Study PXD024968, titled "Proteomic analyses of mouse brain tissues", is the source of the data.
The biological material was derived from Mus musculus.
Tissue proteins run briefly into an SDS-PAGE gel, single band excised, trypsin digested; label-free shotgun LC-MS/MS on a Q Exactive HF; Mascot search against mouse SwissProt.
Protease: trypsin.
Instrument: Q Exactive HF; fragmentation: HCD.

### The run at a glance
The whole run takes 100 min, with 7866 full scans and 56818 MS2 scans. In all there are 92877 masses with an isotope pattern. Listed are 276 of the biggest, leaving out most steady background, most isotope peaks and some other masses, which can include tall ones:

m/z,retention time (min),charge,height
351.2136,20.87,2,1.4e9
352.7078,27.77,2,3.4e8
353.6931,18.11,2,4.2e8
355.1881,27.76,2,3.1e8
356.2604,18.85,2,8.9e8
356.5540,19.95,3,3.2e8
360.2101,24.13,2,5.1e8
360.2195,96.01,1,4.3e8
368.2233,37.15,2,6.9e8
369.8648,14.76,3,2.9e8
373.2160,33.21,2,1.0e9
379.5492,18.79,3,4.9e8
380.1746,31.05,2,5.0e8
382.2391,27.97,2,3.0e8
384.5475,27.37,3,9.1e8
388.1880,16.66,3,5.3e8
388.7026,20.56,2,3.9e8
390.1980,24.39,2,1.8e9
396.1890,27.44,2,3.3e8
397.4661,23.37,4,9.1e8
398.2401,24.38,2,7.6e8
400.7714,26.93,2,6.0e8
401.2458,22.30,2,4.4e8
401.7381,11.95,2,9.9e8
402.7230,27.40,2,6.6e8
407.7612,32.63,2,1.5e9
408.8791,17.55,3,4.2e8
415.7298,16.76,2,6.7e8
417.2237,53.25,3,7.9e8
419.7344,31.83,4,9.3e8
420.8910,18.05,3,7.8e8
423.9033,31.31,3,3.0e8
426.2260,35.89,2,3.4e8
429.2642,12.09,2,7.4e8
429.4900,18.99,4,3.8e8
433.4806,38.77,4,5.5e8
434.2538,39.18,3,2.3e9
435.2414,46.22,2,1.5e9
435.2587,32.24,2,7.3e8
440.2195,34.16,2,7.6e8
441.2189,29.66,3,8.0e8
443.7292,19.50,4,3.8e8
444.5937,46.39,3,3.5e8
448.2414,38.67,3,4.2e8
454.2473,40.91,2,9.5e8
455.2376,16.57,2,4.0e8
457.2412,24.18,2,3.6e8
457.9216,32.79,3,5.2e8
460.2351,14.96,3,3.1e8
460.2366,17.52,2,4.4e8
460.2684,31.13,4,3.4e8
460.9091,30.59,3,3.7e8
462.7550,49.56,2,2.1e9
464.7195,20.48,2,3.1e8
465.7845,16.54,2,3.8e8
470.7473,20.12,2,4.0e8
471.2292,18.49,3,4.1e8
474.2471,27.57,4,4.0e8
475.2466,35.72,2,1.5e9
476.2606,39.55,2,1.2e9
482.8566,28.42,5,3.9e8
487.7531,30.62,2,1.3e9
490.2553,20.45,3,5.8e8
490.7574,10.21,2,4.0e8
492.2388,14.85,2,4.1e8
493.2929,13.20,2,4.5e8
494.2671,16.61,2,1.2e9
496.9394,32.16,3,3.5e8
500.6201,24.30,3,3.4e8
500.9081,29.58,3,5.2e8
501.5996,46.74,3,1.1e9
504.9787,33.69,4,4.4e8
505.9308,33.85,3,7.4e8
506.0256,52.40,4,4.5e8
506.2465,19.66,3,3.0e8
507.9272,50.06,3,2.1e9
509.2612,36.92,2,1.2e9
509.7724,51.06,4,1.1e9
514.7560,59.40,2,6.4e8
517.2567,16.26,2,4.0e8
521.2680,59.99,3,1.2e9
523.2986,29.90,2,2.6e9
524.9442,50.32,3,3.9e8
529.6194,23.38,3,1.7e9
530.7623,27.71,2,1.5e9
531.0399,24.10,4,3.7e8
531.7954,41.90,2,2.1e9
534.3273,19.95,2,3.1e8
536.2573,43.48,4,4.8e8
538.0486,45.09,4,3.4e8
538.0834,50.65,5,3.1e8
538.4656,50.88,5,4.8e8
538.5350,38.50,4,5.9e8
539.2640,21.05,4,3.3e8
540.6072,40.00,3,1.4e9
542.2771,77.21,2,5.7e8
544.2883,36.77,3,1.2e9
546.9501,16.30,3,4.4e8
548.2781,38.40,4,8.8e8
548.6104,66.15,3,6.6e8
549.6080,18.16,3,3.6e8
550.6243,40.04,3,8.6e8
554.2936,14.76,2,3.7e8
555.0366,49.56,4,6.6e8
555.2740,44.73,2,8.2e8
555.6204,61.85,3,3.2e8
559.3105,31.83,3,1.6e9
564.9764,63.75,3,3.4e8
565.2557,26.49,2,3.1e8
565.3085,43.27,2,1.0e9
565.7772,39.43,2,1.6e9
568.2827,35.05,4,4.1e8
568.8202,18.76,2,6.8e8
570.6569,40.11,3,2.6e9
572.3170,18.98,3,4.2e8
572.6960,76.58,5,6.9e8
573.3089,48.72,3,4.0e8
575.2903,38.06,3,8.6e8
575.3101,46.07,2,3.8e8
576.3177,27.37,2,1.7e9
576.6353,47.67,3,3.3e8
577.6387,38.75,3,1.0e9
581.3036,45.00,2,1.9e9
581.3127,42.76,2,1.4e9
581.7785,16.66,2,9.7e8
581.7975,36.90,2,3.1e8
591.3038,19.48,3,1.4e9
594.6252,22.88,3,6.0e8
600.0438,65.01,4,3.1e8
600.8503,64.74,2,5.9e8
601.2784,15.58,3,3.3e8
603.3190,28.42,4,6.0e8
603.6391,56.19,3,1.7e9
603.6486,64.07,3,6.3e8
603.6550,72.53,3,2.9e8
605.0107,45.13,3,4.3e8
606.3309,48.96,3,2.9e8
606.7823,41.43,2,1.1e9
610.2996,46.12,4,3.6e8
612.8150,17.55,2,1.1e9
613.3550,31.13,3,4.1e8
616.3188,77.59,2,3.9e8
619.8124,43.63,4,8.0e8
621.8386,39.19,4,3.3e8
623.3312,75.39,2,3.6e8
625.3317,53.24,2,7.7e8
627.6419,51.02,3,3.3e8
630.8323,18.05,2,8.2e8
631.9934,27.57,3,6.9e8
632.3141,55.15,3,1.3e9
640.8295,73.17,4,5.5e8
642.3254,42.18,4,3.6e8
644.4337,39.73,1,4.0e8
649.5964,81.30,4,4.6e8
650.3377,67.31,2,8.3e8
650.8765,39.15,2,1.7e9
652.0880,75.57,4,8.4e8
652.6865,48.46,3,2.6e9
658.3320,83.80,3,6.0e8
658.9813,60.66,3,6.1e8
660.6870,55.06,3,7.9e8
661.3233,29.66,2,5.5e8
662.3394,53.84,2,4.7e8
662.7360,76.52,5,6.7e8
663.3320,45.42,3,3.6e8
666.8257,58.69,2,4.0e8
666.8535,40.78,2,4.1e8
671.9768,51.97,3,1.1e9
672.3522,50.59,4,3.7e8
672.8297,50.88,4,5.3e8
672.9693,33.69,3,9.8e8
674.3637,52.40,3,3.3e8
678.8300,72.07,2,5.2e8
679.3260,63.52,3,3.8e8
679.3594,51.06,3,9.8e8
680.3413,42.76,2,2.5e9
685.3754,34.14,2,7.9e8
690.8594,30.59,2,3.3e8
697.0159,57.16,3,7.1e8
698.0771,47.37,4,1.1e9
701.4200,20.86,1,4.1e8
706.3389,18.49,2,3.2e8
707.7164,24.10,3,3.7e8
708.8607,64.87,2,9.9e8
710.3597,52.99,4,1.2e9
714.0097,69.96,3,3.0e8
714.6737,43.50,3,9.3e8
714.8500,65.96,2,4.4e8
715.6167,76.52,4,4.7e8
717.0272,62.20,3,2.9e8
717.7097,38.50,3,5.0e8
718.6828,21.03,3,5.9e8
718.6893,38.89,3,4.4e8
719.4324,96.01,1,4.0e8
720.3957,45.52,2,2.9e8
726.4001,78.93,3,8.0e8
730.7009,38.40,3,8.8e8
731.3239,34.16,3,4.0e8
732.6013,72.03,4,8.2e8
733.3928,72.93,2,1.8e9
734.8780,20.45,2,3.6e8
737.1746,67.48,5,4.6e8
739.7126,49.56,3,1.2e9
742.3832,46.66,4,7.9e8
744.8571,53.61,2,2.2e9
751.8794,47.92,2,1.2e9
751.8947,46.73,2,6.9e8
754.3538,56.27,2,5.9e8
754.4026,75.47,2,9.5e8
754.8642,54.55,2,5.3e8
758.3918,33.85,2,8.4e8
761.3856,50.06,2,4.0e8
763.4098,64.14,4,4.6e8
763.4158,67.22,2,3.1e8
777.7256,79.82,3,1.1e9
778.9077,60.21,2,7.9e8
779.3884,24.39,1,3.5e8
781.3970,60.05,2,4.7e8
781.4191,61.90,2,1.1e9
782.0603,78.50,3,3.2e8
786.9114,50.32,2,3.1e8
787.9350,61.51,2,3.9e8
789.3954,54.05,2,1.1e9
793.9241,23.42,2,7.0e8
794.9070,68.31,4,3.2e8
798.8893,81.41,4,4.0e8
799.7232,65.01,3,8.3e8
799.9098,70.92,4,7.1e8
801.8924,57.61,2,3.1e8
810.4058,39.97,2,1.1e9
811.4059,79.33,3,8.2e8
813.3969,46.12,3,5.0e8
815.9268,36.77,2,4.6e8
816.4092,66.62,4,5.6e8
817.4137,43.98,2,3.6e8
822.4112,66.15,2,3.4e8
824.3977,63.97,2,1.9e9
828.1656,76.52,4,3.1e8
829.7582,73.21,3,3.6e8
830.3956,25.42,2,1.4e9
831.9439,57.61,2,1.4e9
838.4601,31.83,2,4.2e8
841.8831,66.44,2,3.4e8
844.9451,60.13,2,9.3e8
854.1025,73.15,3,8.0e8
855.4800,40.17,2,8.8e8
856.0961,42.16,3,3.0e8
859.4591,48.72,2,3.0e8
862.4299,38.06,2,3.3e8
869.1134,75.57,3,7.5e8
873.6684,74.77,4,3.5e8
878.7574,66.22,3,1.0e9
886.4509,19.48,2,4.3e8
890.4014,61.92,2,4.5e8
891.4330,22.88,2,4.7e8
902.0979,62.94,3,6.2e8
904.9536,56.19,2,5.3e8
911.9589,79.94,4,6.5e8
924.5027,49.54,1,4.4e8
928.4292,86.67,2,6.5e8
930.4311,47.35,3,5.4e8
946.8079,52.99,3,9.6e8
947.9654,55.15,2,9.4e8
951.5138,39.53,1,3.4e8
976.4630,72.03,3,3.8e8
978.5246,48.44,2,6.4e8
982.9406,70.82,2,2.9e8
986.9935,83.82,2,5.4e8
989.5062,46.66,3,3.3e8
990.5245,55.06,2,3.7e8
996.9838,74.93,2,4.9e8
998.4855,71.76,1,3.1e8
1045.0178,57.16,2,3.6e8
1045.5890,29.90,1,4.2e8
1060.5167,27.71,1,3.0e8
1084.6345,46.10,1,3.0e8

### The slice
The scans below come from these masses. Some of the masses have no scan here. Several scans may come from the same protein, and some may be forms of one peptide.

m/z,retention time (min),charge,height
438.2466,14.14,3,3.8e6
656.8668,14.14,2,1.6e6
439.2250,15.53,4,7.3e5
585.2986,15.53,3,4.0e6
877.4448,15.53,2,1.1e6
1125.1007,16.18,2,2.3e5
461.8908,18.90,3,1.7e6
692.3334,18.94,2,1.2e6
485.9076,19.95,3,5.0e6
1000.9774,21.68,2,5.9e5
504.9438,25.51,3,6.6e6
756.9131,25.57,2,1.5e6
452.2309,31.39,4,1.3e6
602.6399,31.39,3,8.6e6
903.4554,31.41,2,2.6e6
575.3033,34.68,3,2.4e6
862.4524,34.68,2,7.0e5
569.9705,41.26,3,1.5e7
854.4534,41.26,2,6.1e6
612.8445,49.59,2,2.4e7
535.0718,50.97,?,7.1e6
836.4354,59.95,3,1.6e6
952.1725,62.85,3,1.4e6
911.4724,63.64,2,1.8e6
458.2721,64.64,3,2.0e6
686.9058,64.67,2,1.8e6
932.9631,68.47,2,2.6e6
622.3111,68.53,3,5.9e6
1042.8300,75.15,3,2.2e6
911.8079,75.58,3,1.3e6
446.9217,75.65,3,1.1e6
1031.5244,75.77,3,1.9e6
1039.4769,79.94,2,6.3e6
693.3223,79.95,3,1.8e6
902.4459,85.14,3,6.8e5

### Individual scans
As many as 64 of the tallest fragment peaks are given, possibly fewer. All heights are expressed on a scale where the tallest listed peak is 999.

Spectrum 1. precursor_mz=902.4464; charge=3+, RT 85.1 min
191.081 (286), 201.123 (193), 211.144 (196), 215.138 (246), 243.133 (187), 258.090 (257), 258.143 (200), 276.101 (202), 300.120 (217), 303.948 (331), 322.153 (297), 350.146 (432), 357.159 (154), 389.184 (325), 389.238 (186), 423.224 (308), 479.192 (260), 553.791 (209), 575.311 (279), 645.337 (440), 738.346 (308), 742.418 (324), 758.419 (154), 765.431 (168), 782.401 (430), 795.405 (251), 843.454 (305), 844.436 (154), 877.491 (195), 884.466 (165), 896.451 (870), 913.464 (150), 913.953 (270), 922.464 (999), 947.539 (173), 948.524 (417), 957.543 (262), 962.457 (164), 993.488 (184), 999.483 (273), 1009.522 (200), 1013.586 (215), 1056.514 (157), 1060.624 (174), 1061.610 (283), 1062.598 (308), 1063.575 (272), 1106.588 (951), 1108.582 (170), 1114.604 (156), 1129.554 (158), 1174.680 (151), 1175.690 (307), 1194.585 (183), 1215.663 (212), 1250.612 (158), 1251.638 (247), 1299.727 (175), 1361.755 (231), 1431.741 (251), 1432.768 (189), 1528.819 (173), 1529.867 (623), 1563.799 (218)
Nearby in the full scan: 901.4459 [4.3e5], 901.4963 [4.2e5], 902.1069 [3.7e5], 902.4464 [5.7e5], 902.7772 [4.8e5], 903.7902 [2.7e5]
Best match: GSMLVSWTPPLDNGGSPITGYWLEK
Probability: 0.90
Alternative assignments: none
From: Titin (Ttn, A2ASS6)
Fragment assignments: y17²⁺ (922.464), y9 (1106.588), y7 (896.451), y12-H2O²⁺ (645.337), b4 (389.184), internal PPLD (423.224), y4 (575.311), y17-NH3²⁺ (913.953), b3-H2O (258.090), y6 (795.405), y9²⁺ (553.791), b3 (276.101), y8 (1009.522), y2-H2O (258.143), y3 (389.238), b10 (1056.514), y17-H2O²⁺ (913.464)

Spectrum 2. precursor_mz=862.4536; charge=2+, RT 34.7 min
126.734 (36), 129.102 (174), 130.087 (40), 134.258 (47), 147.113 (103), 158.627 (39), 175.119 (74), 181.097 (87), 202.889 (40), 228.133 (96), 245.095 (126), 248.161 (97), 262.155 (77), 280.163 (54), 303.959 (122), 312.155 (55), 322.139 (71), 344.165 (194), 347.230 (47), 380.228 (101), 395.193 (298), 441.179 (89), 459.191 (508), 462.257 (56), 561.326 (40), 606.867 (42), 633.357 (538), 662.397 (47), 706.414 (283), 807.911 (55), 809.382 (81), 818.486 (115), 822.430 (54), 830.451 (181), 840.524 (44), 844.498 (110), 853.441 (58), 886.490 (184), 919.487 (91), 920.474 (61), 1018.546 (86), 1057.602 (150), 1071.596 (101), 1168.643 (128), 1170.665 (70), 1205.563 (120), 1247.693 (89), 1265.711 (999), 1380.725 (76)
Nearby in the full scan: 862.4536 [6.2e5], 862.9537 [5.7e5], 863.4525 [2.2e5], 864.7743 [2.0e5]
Best match: M[Oxidation]PVDPPGKPEVVDVTK
Probability: 0.99
Alternative assignments: none
From: Titin (Ttn, A2ASS6)
Fragment assignments: y12 (1265.711), y12²⁺ (633.357), b4 (459.191), b4-CH4SO (395.193), b3 (344.165), y8 (886.490), precursor-CH4SO²⁺ (830.451), y1-H2O (129.102), y11 (1168.643), b2 (245.095), y1 (147.113), y10 (1071.596), internal PPGK (380.228), y2 (248.161), b4-H2O (441.179), y12-H2O (1247.693), b2-CH4SO (181.097), y13 (1380.725), precursor-H2O²⁺ (853.441), y4 (462.257), internal PVD (312.155), y3 (347.230), y5 (561.326), y1-NH3 (130.087)

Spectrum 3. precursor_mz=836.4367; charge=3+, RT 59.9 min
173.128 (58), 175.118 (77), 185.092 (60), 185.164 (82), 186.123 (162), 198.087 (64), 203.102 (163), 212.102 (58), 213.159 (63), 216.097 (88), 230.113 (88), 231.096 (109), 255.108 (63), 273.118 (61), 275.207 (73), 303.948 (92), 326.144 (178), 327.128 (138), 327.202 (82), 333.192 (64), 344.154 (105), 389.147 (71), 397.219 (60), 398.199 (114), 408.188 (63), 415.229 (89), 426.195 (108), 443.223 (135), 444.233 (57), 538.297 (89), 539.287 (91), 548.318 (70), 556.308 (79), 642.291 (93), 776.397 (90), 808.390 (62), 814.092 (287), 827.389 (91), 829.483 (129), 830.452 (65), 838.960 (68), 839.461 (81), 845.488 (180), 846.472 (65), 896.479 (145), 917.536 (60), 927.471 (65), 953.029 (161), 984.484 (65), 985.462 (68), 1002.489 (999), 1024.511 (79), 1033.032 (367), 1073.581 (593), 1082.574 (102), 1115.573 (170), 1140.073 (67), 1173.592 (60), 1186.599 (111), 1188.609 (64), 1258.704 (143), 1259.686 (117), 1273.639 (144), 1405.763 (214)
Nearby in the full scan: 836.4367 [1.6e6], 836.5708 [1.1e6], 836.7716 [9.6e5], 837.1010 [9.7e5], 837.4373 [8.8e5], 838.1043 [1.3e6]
Best match: AGTNVC[Carbamidomethyl]LDATVFGKPMPTVSWKK
Probability: 0.90
Alternative assignments: none
From: Titin (Ttn, A2ASS6)
Fragment assignments: y9 (1073.581), y18²⁺ (1033.032), y12 (1405.763), y7 (845.488), b4-H2O (326.144), y17²⁺ (953.029), y16²⁺ (896.479), y11 (1258.704), b4-NH3 (327.128), b5 (443.223), b5-NH3 (426.195), b4 (344.154), y19²⁺ (1082.574), a5 (415.229), b3 (230.113), y15²⁺+i (839.461), y18-NH3²⁺ (1024.511), y2 (275.207), internal C[Carbamidomethyl]LD (389.147), y4 (548.318), y15²⁺ (838.960), y15-NH3²⁺ (830.452), internal FGK (333.192), internal GTN-H2O (255.108), internal GTN (273.118), b3-H2O (212.102)

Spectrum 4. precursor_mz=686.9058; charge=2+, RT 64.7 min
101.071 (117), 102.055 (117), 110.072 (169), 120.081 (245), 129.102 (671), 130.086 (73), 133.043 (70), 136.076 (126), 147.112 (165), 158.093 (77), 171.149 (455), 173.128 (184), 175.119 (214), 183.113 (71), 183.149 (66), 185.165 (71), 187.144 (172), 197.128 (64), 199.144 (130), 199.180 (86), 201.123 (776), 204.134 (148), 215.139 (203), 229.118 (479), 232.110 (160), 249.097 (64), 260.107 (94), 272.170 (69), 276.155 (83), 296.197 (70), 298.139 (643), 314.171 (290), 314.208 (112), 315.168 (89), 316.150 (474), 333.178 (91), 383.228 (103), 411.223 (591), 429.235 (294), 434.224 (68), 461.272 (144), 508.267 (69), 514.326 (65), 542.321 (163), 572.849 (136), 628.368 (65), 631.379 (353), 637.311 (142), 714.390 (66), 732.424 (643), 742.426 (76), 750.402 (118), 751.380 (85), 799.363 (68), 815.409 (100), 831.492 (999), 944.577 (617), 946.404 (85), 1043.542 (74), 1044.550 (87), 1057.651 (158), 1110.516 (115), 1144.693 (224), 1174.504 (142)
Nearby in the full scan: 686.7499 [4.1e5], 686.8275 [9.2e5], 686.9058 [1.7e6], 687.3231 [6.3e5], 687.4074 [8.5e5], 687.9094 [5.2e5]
Best match: DLSLIVTGLKEGK
Probability: 0.99
Alternative assignments: none
From: Titin (Ttn, A2ASS6)
Fragment assignments: y8 (831.492), a2 (201.123), y1-H2O (129.102), b3-H2O (298.139), y7 (732.424), y9 (944.577), b4-H2O (411.223), b2 (229.118), b3 (316.150), y6 (631.379), b4 (429.235), y11 (1144.693), y1 (147.112), b5 (542.321), y10 (1057.651), y2 (204.134), y4 (461.272), y11²⁺ (572.849), imm. E (102.055), internal LSL (314.208), y3 (333.178), y3-H2O (315.168), b7 (742.426), y1-NH3 (130.086), internal LSL-H2O (296.197), a5 (514.326)
Likely also present: VVDLM[Oxidation]AYMASKE, charge 2, m/z 686.83; its peaks: b2 (199.144), y2 (276.155), b3 (314.171), y4 (434.224), y7 (799.363), y8 (946.404), y10 (1174.504)

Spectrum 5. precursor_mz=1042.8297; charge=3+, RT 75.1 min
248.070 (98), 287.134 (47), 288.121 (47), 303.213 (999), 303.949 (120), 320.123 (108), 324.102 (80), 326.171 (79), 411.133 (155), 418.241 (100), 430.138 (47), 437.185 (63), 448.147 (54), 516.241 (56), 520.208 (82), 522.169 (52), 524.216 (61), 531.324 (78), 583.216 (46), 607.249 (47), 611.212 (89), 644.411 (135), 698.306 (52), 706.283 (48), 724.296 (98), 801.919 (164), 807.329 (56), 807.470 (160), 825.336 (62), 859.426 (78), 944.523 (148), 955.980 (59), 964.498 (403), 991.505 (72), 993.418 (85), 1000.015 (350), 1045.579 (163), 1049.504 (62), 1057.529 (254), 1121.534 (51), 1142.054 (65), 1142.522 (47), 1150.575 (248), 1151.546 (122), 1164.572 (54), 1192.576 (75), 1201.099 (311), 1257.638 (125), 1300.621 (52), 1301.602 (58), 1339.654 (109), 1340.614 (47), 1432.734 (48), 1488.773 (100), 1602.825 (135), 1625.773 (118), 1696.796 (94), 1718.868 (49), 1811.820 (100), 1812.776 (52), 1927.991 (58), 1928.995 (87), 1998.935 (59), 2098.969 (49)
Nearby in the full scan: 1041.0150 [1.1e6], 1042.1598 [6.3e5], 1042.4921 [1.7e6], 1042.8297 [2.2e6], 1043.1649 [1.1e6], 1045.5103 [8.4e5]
Best match: AESC[Carbamidomethyl]YLTWDAPLDNGGSEITHYIIDKR via the M+2 peak
Probability: 0.99
Alternative assignments: none
From: Titin (Ttn, A2ASS6)
Fragment assignments: y2 (303.213), y17²⁺ (964.498), y18²⁺ (1000.015), y21²⁺ (1201.099), y19²⁺ (1057.529), y20²⁺ (1150.575), y14²⁺ (801.919), y8 (1045.579), y6 (807.470), internal SC[Carbamidomethyl]Y (411.133), y7 (944.523), y5 (644.411), y14 (1602.825), y22²⁺ (1257.638), y3 (418.241), y13 (1488.773), b6 (724.296), internal SC[Carbamidomethyl] (248.070), b5 (611.212), y17+i (1928.995), b8-H2O (993.418), internal C[Carbamidomethyl]Y (324.102), internal PLD (326.171), y4 (531.324), y15²⁺ (859.426), y21-NH3²⁺ (1192.576), y18-NH3²⁺ (991.505), y20-NH3²⁺ (1142.054), internal C[Carbamidomethyl]YL (437.185), b7 (825.336), internal SC[Carbamidomethyl]YL (524.216), y17-NH3²⁺ (955.980), y17 (1927.991), b7-H2O (807.329), internal LTWD (516.241), b4 (448.147), b6-H2O (706.283), b4-H2O (430.138), b3 (288.121), a5 (583.216)

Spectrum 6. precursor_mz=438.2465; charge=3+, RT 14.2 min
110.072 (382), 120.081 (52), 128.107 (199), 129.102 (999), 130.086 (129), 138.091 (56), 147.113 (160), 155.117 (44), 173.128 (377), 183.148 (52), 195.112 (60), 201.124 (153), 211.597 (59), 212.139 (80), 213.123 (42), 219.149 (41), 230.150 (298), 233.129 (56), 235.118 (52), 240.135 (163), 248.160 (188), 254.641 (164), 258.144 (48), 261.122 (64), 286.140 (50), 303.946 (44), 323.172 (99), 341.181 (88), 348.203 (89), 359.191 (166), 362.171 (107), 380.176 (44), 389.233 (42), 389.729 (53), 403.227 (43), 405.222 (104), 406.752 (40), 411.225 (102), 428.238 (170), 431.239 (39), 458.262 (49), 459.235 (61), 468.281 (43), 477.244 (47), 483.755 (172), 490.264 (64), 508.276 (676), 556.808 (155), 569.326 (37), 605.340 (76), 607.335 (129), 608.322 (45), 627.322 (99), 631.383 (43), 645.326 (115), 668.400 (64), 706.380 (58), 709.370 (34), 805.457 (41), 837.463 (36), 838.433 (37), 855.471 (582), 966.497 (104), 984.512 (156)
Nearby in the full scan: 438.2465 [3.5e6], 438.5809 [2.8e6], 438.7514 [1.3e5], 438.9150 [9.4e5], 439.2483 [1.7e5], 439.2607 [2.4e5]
Best match: VTKEPIHPYTK
Probability: 0.99
Alternative assignments: none
From: Titin (Ttn, A2ASS6)
Fragment assignments: y1-H2O (129.102), y4 (508.276), y7 (855.471), imm. H (110.072), a2 (173.128), y2-H2O (230.150), y2 (248.160), y8-H2O²⁺ (483.755), y7²⁺ (428.238), internal TKE (359.191), y4²⁺ (254.641), internal KE-H2O (240.135), y1 (147.113), y8 (984.512), y9²⁺ (556.808), b2 (201.124), y1-NH3 (130.086), y10²⁺ (607.335), y5 (645.326), internal PYT (362.171), y10³⁺ (405.222), y8-H2O (966.497), y3 (411.225), y5-H2O (627.322), y5²⁺ (323.172), internal PIH (348.203), internal TKE-H2O (341.181), y4-H2O (490.264), internal PY (261.122), b6 (668.400), internal PY-CO (233.129), internal HP (235.118), b4 (458.262), internal KE (258.144), internal EPIH (477.244), internal PIHPY (608.322), b7²⁺ (403.227), internal KEPI (468.281), b7 (805.457), y7-NH3 (838.433), y7-H2O (837.463), internal PIHPYT (709.370)

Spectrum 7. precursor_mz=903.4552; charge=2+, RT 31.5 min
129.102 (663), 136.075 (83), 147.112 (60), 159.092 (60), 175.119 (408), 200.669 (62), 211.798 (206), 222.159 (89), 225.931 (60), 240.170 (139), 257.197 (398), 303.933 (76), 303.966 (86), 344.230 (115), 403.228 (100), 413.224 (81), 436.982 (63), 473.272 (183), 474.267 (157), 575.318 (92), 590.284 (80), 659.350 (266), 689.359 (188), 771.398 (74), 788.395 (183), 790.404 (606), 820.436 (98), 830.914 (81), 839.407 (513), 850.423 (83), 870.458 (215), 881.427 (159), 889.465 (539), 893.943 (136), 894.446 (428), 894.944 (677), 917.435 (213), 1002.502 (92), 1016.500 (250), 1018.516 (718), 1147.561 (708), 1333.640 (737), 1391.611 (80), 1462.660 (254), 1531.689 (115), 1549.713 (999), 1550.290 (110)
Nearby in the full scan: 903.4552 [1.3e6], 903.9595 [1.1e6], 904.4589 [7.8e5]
Best match: KKSEWEEVTNTAVER
Probability: 0.99
Alternative assignments: none
From: Titin (Ttn, A2ASS6)
Fragment assignments: y13 (1549.713), y11 (1333.640), y9 (1018.516), y10 (1147.561), precursor-NH3²⁺ (894.944), y7 (790.404), y8 (889.465), y14²⁺ (839.407), precursor-H2O²⁺ (894.446), y1 (175.119), b2 (257.197), b5 (659.350), b8 (1016.500), b7 (917.435), y6 (689.359), b6 (788.395), b4 (473.272), y4 (474.267), b2-NH3 (240.170), y13-H2O (1531.689), b3 (344.230), y3 (403.228), y5 (575.318), imm. W (159.092)

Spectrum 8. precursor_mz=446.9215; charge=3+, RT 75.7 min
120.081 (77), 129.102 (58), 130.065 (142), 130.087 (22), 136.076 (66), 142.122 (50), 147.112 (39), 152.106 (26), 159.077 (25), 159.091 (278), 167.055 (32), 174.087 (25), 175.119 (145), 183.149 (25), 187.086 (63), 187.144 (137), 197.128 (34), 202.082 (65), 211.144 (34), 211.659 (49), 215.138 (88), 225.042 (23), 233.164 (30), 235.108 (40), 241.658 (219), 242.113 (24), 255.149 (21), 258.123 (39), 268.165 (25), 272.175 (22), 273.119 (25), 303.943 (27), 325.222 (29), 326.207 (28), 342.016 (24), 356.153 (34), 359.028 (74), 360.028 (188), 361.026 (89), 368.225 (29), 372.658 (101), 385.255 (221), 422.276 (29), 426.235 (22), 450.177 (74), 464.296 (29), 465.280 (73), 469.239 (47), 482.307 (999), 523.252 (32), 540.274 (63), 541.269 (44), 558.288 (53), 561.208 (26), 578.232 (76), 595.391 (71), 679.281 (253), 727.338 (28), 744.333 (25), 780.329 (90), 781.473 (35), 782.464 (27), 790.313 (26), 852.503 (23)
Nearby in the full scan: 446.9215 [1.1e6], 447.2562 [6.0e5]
Best match: NSATLAWLPPLR
Probability: 0.99
Alternative assignments: none
From: Titin (Ttn, A2ASS6)
Fragment assignments: y4 (482.307), imm. W (159.091), y3 (385.255), y4²⁺ (241.658), y1 (175.119), internal TL-CO (187.144), internal TL (215.138), y4-NH3 (465.280), y5 (595.391), b2 (202.082), b6-H2O (540.274), b6 (558.288), b5-H2O (469.239), internal AW (258.123), y6 (781.473), internal TL-H2O (197.128), b4-H2O (356.153), internal LP (211.144), y4-H2O (464.296), y3-NH3 (368.225), b7-NH3 (727.338), a2 (174.087), internal SA (159.077), internal LP-CO (183.149), b3 (273.119), y7 (852.503)

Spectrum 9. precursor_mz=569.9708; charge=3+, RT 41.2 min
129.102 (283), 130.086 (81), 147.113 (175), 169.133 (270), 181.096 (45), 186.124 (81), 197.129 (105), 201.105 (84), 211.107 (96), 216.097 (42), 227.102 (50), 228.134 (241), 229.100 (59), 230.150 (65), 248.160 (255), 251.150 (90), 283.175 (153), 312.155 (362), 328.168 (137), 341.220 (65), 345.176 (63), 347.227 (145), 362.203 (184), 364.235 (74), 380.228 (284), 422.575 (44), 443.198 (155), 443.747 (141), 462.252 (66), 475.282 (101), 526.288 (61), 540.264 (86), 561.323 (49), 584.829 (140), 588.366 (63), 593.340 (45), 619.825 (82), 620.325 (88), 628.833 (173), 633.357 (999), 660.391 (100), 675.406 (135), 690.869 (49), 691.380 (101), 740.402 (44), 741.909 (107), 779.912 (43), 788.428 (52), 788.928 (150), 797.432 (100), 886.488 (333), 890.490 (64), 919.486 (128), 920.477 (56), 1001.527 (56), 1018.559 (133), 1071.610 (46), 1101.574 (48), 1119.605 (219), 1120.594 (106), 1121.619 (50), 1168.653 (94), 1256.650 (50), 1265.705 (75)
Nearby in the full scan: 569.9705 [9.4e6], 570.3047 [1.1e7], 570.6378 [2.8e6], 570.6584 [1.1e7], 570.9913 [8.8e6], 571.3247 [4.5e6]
Relative to scan 2, the neutral mass is about 16.00 Da lighter. The peaks in common include scan 2's y3, y4, y5, y8, y10, y11, y12 and y12²⁺. Shifted by that mass: that scan's b2 to 229.100, b3 to 328.168, b4 to 443.198.
Best match: MPVDPPGKPEVVDVTK
Probability: 0.99
Alternative assignments: none
From: Titin (Ttn, A2ASS6)
Fragment assignments: y12²⁺ (633.357), internal PVD (312.155), y8 (886.488), internal PPGK (380.228), y1-H2O (129.102), internal PV-CO (169.133), y2 (248.160), y1 (147.113), b4 (443.198), internal PGK (283.175), y15²⁺ (788.928), y3 (347.227), y8²⁺ (443.747), y11²⁺ (584.829), b3 (328.168), internal PV (197.129), y6 (660.391), y11 (1168.653), internal PEVVD (540.264), a2 (201.105), internal GK (186.124), y1-NH3 (130.086), y12 (1265.705), y4 (462.252), y2-H2O (230.150), y15³⁺ (526.288), b2 (229.100), internal PE (227.102), y5 (561.323), y13²⁺ (690.869), y10 (1071.610), y14²⁺ (740.402)
Likely also present: VQLLHTQNTSLINTK, charge 3, m/z 570.66; its peaks: b2 (228.134), b3 (341.220), y3 (362.203), y5 (588.366), y6 (675.406), y8 (890.490), y11 (1256.650)

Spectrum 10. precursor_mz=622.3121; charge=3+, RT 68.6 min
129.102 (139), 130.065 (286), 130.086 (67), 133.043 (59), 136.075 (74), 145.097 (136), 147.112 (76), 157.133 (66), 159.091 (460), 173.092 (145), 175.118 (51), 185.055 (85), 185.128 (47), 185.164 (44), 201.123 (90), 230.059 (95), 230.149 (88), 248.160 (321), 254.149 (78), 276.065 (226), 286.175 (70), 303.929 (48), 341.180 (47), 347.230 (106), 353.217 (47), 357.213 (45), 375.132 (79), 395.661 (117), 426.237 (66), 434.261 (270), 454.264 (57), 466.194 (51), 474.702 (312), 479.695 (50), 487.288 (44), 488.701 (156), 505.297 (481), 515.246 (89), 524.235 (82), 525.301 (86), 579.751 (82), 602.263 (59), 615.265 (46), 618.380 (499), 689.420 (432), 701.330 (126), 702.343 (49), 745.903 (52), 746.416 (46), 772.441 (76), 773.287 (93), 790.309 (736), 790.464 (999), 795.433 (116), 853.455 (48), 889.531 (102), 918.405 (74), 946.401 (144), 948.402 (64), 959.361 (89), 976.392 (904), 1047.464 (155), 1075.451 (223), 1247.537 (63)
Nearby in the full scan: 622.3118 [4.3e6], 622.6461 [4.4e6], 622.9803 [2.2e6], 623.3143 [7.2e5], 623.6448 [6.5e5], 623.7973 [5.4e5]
Best match: C[Carbamidomethyl]DVSRGDWVTALASVTK
Probability: 0.99
Alternative assignments: none
From: Titin (Ttn, A2ASS6)
Fragment assignments: y8 (790.464), b8 (976.392), b7 (790.309), y6 (618.380), y5 (505.297), imm. W (159.091), y7 (689.420), y2 (248.160), y4 (434.261), b2 (276.065), b9 (1075.451), b8²⁺ (488.701), a9 (1047.464), internal TA (173.092), y1-H2O (129.102), internal TA-CO (145.097), b7²⁺ (395.661), y15²⁺ (795.433), y3 (347.230), y9 (889.531), b7-NH3 (773.287), internal VT (201.123), b8-NH3 (959.361), y2-H2O (230.149), b10-H2O²⁺ (579.751), b3 (375.132), y1 (147.112), internal TAL (286.175), y1-NH3 (130.086), internal AL-CO (157.133), a8 (948.402), b11 (1247.537), a1 (133.043), y14²⁺ (745.903), b8-H2O²⁺ (479.695), internal AL (185.128), b11-H2O²⁺ (615.265), internal TALA (357.213), y5-H2O (487.288)

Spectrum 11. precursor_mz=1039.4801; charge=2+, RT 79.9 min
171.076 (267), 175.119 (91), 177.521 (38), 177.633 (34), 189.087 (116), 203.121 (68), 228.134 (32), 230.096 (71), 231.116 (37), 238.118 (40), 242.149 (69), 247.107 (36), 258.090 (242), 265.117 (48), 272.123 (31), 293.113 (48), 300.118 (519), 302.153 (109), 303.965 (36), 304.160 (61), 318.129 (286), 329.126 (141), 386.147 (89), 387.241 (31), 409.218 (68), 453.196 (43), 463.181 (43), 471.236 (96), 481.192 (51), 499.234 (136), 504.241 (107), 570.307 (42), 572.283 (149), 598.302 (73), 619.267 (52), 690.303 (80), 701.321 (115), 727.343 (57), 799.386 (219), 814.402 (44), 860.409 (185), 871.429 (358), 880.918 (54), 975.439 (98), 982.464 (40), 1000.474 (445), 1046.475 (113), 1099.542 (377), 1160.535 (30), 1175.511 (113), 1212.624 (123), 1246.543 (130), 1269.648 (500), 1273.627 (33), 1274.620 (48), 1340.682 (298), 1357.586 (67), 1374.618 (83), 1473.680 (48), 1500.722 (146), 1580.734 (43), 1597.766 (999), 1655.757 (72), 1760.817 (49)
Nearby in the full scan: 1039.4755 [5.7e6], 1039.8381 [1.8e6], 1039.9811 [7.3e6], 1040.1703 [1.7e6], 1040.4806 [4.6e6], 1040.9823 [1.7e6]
Best match: STEYPC[Carbamidomethyl]AGLVEGLEYSFR
Probability: 0.99
Alternative assignments: none
From: Titin (Ttn, A2ASS6)
Fragment assignments: y14 (1597.766), b3-H2O (300.118), y11 (1269.648), y8 (1000.474), y9 (1099.542), y7 (871.429), y12 (1340.682), b3 (318.129), b2-H2O (171.076), internal PC[Carbamidomethyl] (258.090), y14²⁺ (799.386), y4 (572.283), y13 (1500.722), internal PC[Carbamidomethyl]A (329.126), internal PC[Carbamidomethyl]AGL (499.234), b12-H2O (1246.543), y10 (1212.624), b2 (189.087), y5 (701.321), y1 (175.119), internal PC[Carbamidomethyl]AG (386.147), y10-NH3²⁺ (598.302), internal PC[Carbamidomethyl]-CO (230.096), internal AGL (242.149), y3 (409.218), y15²⁺ (880.918), b4 (481.192), y15 (1760.817), internal EY-CO (265.117), internal EY (293.113), y6 (814.402), a4 (453.196), y14-NH3 (1580.734), b4-H2O (463.181), y8-H2O (982.464)
Likely also present: MVALMQEKNDLQLQVQAEADGLADAEER, charge 3, m/z 1039.17; its peaks: b2 (231.116), b3 (302.153), y2 (304.160), y4 (504.241), y5 (619.267), y6 (690.303), y8 (860.409), y9 (975.439), y10 (1046.475), b10 (1160.535), y11 (1175.511), b11 (1273.627), y13 (1374.618), y14 (1473.680)

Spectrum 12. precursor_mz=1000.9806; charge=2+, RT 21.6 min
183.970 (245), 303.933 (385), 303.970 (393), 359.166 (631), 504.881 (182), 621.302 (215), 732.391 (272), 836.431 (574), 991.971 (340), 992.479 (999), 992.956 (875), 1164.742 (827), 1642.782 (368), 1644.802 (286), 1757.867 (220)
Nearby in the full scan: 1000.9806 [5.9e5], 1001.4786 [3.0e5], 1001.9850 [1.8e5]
Best match: RSDSGKYC[Carbamidomethyl]VVVENSTGSR
Probability: 0.60
Alternative assignments: none
From: Titin (Ttn, A2ASS6), if the peptide is right
Fragment assignments: precursor-NH3²⁺ (992.479), b3 (359.166), y15 (1642.782), precursor-H2O²⁺ (991.971), y6 (621.302)

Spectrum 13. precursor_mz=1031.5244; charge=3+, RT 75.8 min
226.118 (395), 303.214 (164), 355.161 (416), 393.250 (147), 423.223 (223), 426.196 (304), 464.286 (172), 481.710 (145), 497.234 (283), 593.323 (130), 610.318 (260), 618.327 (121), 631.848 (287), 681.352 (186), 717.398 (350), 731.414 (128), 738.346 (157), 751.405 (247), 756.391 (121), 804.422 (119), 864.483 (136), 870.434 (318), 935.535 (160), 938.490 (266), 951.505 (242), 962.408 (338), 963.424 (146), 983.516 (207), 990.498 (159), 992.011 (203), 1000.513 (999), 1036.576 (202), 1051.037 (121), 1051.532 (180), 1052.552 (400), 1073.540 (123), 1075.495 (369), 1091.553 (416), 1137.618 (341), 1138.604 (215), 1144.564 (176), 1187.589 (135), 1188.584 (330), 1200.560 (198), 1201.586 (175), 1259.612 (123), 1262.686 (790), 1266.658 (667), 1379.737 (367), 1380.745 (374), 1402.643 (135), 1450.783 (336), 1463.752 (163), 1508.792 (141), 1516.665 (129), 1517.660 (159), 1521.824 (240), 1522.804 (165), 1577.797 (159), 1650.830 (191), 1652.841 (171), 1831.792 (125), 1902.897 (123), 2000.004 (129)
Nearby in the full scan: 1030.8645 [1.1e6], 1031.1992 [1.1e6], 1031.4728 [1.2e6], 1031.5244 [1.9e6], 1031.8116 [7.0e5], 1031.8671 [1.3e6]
Best match: TKGSMLVSWTPPLDNGGSPITGYWLEKR via the M+2 peak
Probability: 0.90
Alternative assignments: none
From: Titin (Ttn, A2ASS6)
Fragment assignments: y18²⁺ (1000.513), y10 (1262.686), b10 (1091.553), y8 (1052.552), b13-H2O (1380.745), b7 (717.398), y10²⁺ (631.848), internal PLDNG (497.234), y7 (951.505), internal PPLD (423.223), y18-NH3²⁺ (992.011), y19²⁺+i (1051.532), y2 (303.214), y13 (1463.752), y14 (1577.797), b9 (990.498), y21²⁺ (1187.589), y18 (2000.004), y5 (731.414), b10-H2O (1073.540), y19²⁺ (1051.037), b6 (618.327), b8 (804.422)

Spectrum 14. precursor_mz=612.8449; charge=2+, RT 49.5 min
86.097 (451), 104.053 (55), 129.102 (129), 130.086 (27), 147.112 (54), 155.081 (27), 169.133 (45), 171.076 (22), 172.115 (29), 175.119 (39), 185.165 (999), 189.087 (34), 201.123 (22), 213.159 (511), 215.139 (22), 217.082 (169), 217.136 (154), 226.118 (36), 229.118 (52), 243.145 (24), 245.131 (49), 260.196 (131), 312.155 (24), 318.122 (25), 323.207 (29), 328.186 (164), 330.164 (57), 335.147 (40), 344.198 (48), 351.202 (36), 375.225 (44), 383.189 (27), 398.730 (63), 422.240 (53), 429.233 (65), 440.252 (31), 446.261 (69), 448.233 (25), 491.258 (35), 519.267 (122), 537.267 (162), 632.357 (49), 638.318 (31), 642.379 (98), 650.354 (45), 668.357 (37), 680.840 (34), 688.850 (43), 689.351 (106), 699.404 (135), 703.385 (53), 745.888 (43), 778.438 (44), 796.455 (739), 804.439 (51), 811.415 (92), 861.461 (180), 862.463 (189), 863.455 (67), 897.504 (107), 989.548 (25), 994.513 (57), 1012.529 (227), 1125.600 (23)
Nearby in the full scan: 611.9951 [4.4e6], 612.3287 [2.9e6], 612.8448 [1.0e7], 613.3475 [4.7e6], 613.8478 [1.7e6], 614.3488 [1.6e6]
Best match: VLDTPGPVADLK
Probability: 0.99
Alternative assignments: none
From: Titin (Ttn, A2ASS6)
Fragment assignments: a2 (185.165), y8 (796.455), b2 (213.159), imm. L/I (86.097), y10 (1012.529), internal DT (217.082), b3 (328.186), internal PGPVAD (537.267), y7 (699.404), y2 (260.196), y1-H2O (129.102), y9 (897.504), y6 (642.379), y4 (446.261), b4 (429.233), y8²⁺ (398.730), y10-H2O (994.513), internal LDT (330.164), y1 (147.112), internal PGPVA (422.240), internal LD (229.118), y8-H2O (778.438), y3 (375.225), internal PGPV (351.202), internal DT-CO (189.087), y9-H2O²⁺ (440.252), internal PVAD (383.189), internal PG (155.081), y1-NH3 (130.086), internal LDT-H2O (312.155), internal LD-CO (201.123)

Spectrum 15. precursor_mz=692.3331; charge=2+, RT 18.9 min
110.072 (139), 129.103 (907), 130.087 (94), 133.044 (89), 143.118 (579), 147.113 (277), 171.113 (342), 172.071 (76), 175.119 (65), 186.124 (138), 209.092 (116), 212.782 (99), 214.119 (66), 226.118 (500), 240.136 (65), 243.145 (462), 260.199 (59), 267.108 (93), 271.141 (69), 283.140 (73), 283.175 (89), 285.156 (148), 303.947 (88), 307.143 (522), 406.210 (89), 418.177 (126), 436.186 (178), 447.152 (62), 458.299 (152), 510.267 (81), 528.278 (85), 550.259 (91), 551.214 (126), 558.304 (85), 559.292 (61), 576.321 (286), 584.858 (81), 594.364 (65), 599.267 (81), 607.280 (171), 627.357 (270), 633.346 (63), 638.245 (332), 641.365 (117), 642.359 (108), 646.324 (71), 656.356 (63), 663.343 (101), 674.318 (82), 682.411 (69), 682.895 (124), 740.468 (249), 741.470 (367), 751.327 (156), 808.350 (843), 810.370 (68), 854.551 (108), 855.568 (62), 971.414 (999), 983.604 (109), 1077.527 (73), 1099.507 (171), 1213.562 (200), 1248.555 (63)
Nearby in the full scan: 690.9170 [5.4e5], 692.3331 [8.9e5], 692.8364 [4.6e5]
Best match: AVNKYGISDEC[Carbamidomethyl]K
Probability: 0.99
Alternative assignments: none
From: Titin (Ttn, A2ASS6)
Fragment assignments: y8 (971.414), y1-H2O (129.103), y7 (808.350), a2 (143.118), y2 (307.143), internal NK (243.145), b2 (171.113), y5 (638.245), y1 (147.113), y10 (1213.562), y3 (436.186), y10²⁺ (607.280), y9 (1099.507), y6 (751.327), b3 (285.156), y4 (551.214), y3-H2O (418.177), y1-NH3 (130.087), y9²⁺ (550.259), imm. C(cam) (133.044), internal NKY (406.210), b5-H2O (558.304), b10 (1077.527), b5-NH3 (559.292)
Likely also present: VNGKELPGKPTIK, charge 2, m/z 690.92; its peaks: b2 (214.119), y2 (260.199), b3 (271.141), y4 (458.299), b5 (528.278), b6 (641.365), y7 (740.468)

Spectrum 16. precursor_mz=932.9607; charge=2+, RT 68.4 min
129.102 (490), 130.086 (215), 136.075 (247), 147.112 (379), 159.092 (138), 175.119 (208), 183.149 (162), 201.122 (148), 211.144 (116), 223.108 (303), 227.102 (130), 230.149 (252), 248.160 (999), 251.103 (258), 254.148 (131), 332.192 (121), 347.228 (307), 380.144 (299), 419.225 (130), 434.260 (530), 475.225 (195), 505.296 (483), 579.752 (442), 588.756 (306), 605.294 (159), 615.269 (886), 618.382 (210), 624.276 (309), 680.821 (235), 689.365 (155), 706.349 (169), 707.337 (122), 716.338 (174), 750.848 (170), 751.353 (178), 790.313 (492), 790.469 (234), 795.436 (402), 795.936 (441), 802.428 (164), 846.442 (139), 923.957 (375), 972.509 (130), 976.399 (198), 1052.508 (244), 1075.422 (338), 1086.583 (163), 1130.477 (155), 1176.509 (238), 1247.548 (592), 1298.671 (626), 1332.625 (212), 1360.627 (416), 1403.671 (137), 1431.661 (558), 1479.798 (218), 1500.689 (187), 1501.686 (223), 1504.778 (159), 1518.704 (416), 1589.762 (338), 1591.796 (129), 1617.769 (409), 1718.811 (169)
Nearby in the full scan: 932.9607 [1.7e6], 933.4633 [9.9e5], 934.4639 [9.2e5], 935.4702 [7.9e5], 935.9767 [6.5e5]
Same neutral mass as scan 10, in a different charge state and at about the same time. Recurring here: that scan's y1, y2, y3, y4, y5, y6, y8 and y15²⁺.
Best match: C[Carbamidomethyl]DVSRGDWVTALASVTK
Probability: 0.99
Alternative assignments: none
From: Titin (Ttn, A2ASS6)
Fragment assignments: y2 (248.160), b11-H2O²⁺ (615.269), b11 (1247.548), b13 (1431.661), y4 (434.260), b7 (790.313), y1-H2O (129.102), y5 (505.296), b10-H2O²⁺ (579.752), y15²⁺+i (795.936), b14 (1518.704), b12 (1360.627), b15 (1617.769), y15²⁺ (795.436), y1 (147.112), precursor-H2O²⁺ (923.957), a15 (1589.762), b11²⁺ (624.276), y3 (347.228), b10²⁺ (588.756), y2-H2O (230.149), b10 (1176.509), b12²⁺ (680.821), y8 (790.469), b14-NH3 (1501.686), y1-NH3 (130.086), y6 (618.382), b8 (976.399), b14-H2O (1500.689), b14-H2O²⁺+i (751.353), b13²⁺ (716.338), b14-H2O²⁺ (750.848), b16 (1718.811), internal VT (201.122), imm. W (159.092), a13 (1403.671), b13-H2O²⁺ (707.337)

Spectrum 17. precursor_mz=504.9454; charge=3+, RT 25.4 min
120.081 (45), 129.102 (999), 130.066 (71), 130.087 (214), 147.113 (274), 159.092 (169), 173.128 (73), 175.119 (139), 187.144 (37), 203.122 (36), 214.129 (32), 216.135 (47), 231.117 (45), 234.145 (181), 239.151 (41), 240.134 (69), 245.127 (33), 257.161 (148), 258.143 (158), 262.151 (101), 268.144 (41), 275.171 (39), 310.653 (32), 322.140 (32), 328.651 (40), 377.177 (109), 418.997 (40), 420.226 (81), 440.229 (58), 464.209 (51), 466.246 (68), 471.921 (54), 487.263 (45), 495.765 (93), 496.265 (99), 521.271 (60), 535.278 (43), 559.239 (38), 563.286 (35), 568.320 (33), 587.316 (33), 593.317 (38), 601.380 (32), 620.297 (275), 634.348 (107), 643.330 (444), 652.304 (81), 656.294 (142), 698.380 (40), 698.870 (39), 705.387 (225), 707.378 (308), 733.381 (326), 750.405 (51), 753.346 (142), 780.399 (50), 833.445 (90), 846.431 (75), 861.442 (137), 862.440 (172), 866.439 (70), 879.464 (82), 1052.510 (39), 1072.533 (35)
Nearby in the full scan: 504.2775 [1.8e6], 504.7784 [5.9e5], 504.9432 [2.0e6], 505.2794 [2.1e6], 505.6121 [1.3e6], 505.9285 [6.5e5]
Best match: VKGRPEPDITWSK
Probability: 0.99
Alternative assignments: none
From: Titin (Ttn, A2ASS6)
Fragment assignments: y1-H2O (129.102), y11²⁺ (643.330), y12²⁺ (707.378), y1 (147.113), y1-NH3 (130.087), y2 (234.145), b8-NH3 (862.440), imm. W (159.092), y5 (634.348), b8 (879.464), y3 (420.226), y7 (846.431), y4 (521.271), internal GRPE (440.229), y12³⁺ (471.921), y2-H2O (216.135), y12-H2O²⁺ (698.380), y12-NH3²⁺ (698.870), y9 (1072.533)
Likely also present: RFC[Carbamidomethyl]VGLQK, charge 2, m/z 504.28; its peaks: y2 (275.171), b3 (464.209), b5 (620.297), b6 (733.381), b7 (861.442)

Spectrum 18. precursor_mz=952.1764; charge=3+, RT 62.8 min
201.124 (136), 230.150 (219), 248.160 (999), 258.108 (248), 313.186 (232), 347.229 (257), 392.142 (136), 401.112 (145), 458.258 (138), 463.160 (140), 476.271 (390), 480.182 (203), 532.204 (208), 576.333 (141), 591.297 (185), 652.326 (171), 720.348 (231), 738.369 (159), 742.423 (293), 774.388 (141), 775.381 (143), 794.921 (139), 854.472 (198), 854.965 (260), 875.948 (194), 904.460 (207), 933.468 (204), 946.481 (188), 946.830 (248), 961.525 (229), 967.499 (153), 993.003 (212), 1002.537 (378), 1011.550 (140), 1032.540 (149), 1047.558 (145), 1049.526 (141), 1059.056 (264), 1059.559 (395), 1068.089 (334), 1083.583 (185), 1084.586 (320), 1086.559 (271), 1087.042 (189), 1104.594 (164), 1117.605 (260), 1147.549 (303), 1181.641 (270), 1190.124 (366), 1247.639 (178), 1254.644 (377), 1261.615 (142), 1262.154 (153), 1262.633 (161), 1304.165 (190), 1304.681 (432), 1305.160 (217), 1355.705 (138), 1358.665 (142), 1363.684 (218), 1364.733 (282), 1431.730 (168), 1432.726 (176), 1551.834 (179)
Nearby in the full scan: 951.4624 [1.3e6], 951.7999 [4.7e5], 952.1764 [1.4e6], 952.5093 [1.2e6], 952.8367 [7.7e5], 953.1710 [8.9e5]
Best match: KGFC[Carbamidomethyl]QVNVVDRPGPPVGPVIFDEVTK
Probability: 0.90
Alternative assignments: none
From: Titin (Ttn, A2ASS6)
Fragment assignments: y2 (248.160), y20-NH3²⁺ (1059.559), y4 (476.271), b19²⁺ (1002.537), b23²⁺ (1254.644), b22²⁺ (1190.124), y20²⁺ (1068.089), b10 (1147.549), y22²⁺ (1181.641), b20²⁺ (1059.056), y21²⁺ (1117.605), y3 (347.229), internal VNV (313.186), b6 (720.348), y18²⁺ (961.525), y2-H2O (230.150), y25²⁺ (1363.684), b17²⁺ (904.460), b8 (933.468), y16²⁺ (854.472), b16²⁺ (875.948), b24²⁺ (1304.165), precursor-NH3³⁺ (946.481), y5 (591.297), y15 (1551.834), b11²⁺ (652.326), y10 (1104.594), y6 (738.369), b9 (1032.540), y9 (1047.558), y4-H2O (458.258), internal VT (201.124), internal FDE (392.142)

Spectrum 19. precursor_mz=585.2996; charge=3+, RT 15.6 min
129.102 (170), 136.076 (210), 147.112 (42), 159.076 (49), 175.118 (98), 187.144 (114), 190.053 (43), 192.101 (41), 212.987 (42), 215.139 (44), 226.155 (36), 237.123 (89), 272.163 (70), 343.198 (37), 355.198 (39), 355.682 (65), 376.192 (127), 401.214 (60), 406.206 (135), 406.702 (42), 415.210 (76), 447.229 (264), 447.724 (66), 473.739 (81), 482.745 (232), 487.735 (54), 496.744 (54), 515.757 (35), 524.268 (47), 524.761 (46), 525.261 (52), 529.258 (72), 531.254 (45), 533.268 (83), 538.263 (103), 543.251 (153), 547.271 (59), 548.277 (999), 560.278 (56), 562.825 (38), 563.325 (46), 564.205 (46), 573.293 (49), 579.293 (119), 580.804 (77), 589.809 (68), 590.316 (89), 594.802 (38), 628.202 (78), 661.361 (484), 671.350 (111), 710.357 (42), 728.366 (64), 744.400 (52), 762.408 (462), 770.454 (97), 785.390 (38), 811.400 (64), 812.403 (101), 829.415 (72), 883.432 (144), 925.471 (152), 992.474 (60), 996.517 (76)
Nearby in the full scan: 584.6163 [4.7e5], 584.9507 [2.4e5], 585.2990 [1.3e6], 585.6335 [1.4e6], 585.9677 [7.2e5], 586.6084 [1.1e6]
Best match: AAREDKGTYTITASNR
Probability: 0.99
Alternative assignments: none
From: Titin (Ttn, A2ASS6)
Fragment assignments: y5 (548.277), y6 (661.361), y7 (762.408), y4 (447.229), imm. Y (136.076), b5 (543.251), y8 (925.471), b8-H2O²⁺ (406.206), y3 (376.192), precursor-H2O³⁺ (579.293), internal TI-CO (187.144), b6 (671.350), b10-H2O²⁺ (538.263), y1 (175.118), y10-H2O²⁺ (533.268), b8²⁺ (415.210), b8 (829.415), b7-H2O²⁺ (355.682), b7 (728.366), b8-H2O (811.400), b9 (992.474), b10²⁺ (547.271), b9-H2O²⁺ (487.735), b9²⁺ (496.744), y7-H2O (744.400), internal GT (159.076), y5-NH3 (531.254), internal TI (215.139), b7-H2O (710.357), b8-NH3²⁺ (406.702), b11-H2O²⁺ (594.802)

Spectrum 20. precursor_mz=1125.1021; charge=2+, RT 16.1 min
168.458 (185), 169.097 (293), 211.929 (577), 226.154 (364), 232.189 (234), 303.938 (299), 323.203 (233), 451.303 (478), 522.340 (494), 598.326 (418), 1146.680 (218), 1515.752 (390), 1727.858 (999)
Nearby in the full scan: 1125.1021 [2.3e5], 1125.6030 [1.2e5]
Best match: APPKKPDSKEPVVYDTHVNK
Probability: 0.60
Alternative assignments: none
From: Titin (Ttn, A2ASS6), if the peptide is right
Fragment assignments: y15 (1727.858), b5 (522.340), internal PPKK (451.303), y5 (598.326), y13 (1515.752), internal PK (226.154), b2 (169.097)

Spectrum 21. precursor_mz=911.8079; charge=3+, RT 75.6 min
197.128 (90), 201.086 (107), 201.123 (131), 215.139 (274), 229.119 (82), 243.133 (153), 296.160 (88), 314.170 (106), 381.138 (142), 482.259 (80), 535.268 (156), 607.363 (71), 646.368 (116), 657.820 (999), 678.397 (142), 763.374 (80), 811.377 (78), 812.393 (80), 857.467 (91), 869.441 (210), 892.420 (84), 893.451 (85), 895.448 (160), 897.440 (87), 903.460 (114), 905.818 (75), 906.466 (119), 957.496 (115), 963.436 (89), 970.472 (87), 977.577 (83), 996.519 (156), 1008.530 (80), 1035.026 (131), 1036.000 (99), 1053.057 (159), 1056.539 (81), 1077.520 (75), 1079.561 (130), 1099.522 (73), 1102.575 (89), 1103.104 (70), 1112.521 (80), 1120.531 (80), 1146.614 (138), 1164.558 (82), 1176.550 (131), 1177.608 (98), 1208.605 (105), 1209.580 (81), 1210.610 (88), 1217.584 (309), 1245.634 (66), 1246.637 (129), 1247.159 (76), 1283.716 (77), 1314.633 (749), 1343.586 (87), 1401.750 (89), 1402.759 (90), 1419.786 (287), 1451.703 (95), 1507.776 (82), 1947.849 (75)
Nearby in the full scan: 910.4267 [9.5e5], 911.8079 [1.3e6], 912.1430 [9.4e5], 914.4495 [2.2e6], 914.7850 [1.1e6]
Best match: ELAESVIAKDILHPPEVELDVTC[Carbamidomethyl]R
Probability: 0.99
Alternative assignments: none
From: Titin (Ttn, A2ASS6)
Fragment assignments: y11²⁺ (657.820), y11 (1314.633), y10 (1217.584), b13 (1419.786), a2 (215.139), y18²⁺ (1053.057), y4 (535.268), y17²⁺ (996.519), b2 (243.133), internal VT (201.123), internal AE (201.086), b3 (314.170), y12 (1451.703), b13-NH3 (1402.759), y19²⁺ (1102.575), y21²⁺ (1210.610), b3-H2O (296.160), y7 (892.420), internal DI (229.119), y6 (763.374), y9 (1120.531), precursor-H2O³⁺ (905.818)

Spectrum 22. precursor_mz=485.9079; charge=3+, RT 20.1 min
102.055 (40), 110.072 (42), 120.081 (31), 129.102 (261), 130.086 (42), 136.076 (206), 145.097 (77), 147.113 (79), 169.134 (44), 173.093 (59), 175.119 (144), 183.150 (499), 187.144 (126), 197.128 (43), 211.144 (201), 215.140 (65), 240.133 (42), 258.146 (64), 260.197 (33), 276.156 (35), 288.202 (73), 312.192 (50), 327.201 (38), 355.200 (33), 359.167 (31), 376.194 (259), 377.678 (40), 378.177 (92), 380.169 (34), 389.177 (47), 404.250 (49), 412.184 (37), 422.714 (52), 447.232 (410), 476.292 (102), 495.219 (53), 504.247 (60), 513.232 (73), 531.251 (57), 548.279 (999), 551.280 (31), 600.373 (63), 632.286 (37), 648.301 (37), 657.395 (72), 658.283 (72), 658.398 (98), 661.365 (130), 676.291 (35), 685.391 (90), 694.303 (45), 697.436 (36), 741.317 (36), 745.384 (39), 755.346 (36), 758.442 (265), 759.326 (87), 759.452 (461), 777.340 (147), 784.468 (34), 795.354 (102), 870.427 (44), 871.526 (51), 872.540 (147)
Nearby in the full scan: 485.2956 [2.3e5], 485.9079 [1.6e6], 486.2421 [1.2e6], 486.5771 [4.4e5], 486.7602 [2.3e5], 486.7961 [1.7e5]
Compared with scan 19, this peptide measures about 298.18 Da lighter. Recurring here: that scan's y1, y3, y4, y5 and y6. Shifted by that mass: that scan's b9 to 694.303 (b6 here).
Best match: EDKGTYTITASNR
Probability: 0.98
Alternative assignments: none
From: Titin (Ttn, A2ASS6)
Fragment assignments: y5 (548.279), y4 (447.232), y3 (376.194), imm. Y (136.076), b7-H2O (777.340), y1 (175.119), y6 (661.365), internal TI-CO (187.144), b7 (795.354), internal TA-CO (145.097), b5-H2O (513.232), internal TI (215.140), internal TA (173.093), b7-H2O²⁺ (389.177), b6 (694.303), internal TI-H2O (197.128), a1 (102.055), y7-NH3 (745.384), b4-H2O (412.184), b6-H2O (676.291), y3-NH3 (359.167)

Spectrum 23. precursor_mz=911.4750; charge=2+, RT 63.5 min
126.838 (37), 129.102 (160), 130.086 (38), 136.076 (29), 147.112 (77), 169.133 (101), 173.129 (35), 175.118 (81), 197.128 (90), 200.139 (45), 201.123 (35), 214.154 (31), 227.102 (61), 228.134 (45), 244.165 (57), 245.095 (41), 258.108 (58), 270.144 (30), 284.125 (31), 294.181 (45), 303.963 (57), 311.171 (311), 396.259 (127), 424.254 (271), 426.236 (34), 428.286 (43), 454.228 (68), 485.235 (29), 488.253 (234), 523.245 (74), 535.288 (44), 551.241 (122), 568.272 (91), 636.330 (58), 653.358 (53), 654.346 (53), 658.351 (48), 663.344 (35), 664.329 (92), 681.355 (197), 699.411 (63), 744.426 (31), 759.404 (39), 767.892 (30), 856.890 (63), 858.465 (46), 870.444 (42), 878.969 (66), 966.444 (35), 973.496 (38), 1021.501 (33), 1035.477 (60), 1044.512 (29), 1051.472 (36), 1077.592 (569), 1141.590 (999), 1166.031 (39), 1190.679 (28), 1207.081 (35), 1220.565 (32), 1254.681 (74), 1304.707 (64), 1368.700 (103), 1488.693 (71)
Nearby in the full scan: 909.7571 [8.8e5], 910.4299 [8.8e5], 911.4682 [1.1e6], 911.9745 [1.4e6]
Best match: AGEPVNIPADVTGLPM[Oxidation]PK
Probability: 0.99
Alternative assignments: none
From: Titin (Ttn, A2ASS6)
Fragment assignments: y11 (1141.590), y11-CH4SO (1077.592), internal PVN (311.171), y4-CH4SO (424.254), y4 (488.253), b7 (681.355), y1-H2O (129.102), b6-NH3 (551.241), y13 (1368.700), internal PV-CO (169.133), b7-NH3 (664.329), b6 (568.272), internal PV (197.128), y1 (147.112), y12 (1254.681), b5 (454.228), internal EP (227.102), b3 (258.108), y2 (244.165), a7 (653.358), y6 (658.351), y8 (858.465), internal NI (228.134), internal NI-CO (200.139), internal PM[Oxidation] (245.095), y7 (759.404), y9 (973.496), y1-NH3 (130.086), internal VT (201.123), b7-H2O (663.344), internal VT-CO (173.129), a5 (426.236), internal GEP (284.125), y12-CH4SO (1190.679)

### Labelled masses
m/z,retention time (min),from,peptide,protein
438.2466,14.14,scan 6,VTKEPIHPYTK,Ttn
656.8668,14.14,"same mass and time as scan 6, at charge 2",VTKEPIHPYTK,Ttn
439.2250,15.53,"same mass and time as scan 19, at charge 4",AAREDKGTYTITASNR,Ttn
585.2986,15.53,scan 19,AAREDKGTYTITASNR,Ttn
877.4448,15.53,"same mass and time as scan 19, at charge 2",AAREDKGTYTITASNR,Ttn
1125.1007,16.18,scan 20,APPKKPDSKEPVVYDTHVNK (uncertain),"Ttn, if the peptide is right"
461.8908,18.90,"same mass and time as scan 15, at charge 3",AVNKYGISDEC[Carbamidomethyl]K,Ttn
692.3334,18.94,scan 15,AVNKYGISDEC[Carbamidomethyl]K,Ttn
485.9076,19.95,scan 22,EDKGTYTITASNR,Ttn
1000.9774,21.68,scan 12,RSDSGKYC[Carbamidomethyl]VVVENSTGSR (uncertain),"Ttn, if the peptide is right"
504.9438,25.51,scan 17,VKGRPEPDITWSK,Ttn
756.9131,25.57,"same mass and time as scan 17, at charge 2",VKGRPEPDITWSK,Ttn
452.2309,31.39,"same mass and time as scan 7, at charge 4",KKSEWEEVTNTAVER,Ttn
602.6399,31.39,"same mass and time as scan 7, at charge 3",KKSEWEEVTNTAVER,Ttn
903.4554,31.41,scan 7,KKSEWEEVTNTAVER,Ttn
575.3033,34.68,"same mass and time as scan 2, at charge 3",M[Oxidation]PVDPPGKPEVVDVTK,Ttn
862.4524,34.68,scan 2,M[Oxidation]PVDPPGKPEVVDVTK,Ttn
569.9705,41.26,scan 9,MPVDPPGKPEVVDVTK,Ttn
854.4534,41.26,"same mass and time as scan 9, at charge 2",MPVDPPGKPEVVDVTK,Ttn
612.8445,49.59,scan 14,VLDTPGPVADLK,Ttn
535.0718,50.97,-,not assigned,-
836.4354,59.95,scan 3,AGTNVC[Carbamidomethyl]LDATVFGKPMPTVSWKK,Ttn
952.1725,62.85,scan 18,KGFC[Carbamidomethyl]QVNVVDRPGPPVGPVIFDEVTK,Ttn
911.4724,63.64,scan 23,AGEPVNIPADVTGLPM[Oxidation]PK,Ttn
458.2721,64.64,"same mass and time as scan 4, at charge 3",DLSLIVTGLKEGK,Ttn
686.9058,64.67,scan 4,DLSLIVTGLKEGK,Ttn
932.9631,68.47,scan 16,C[Carbamidomethyl]DVSRGDWVTALASVTK,Ttn
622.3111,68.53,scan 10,C[Carbamidomethyl]DVSRGDWVTALASVTK,Ttn
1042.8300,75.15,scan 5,AESC[Carbamidomethyl]YLTWDAPLDNGGSEITHYIIDKR via the M+2 peak,Ttn
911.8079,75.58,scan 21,ELAESVIAKDILHPPEVELDVTC[Carbamidomethyl]R,Ttn
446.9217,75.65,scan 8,NSATLAWLPPLR,Ttn
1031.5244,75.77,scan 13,TKGSMLVSWTPPLDNGGSPITGYWLEKR via the M+2 peak,Ttn
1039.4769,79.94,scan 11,STEYPC[Carbamidomethyl]AGLVEGLEYSFR,Ttn
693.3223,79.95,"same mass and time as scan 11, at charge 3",STEYPC[Carbamidomethyl]AGLVEGLEYSFR,Ttn
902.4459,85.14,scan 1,GSMLVSWTPPLDNGGSPITGYWLEK,Ttn

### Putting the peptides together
- Scans 1, 2, 3, 4, 5, 6, 7, 8, 9, 10, 11, 13, 14, 15, 16, 17, 18, 19, 21, 22 and 23: 19 peptides of Titin (Ttn, A2ASS6). These scans cover residues 17201-17218, 17256-17271, 17300-17326, 17331-17345, 17364-17375, 17400-17427, 18690-18715, 18849-18859, 19681-19704, 19721-19733, 20484-20495, 20602-20613, 20644-20656, 20821-20837, 20937-20954, 20977-20992 and 21098-21120 of its 35213 residues. Scans 12 and 20 may belong here too.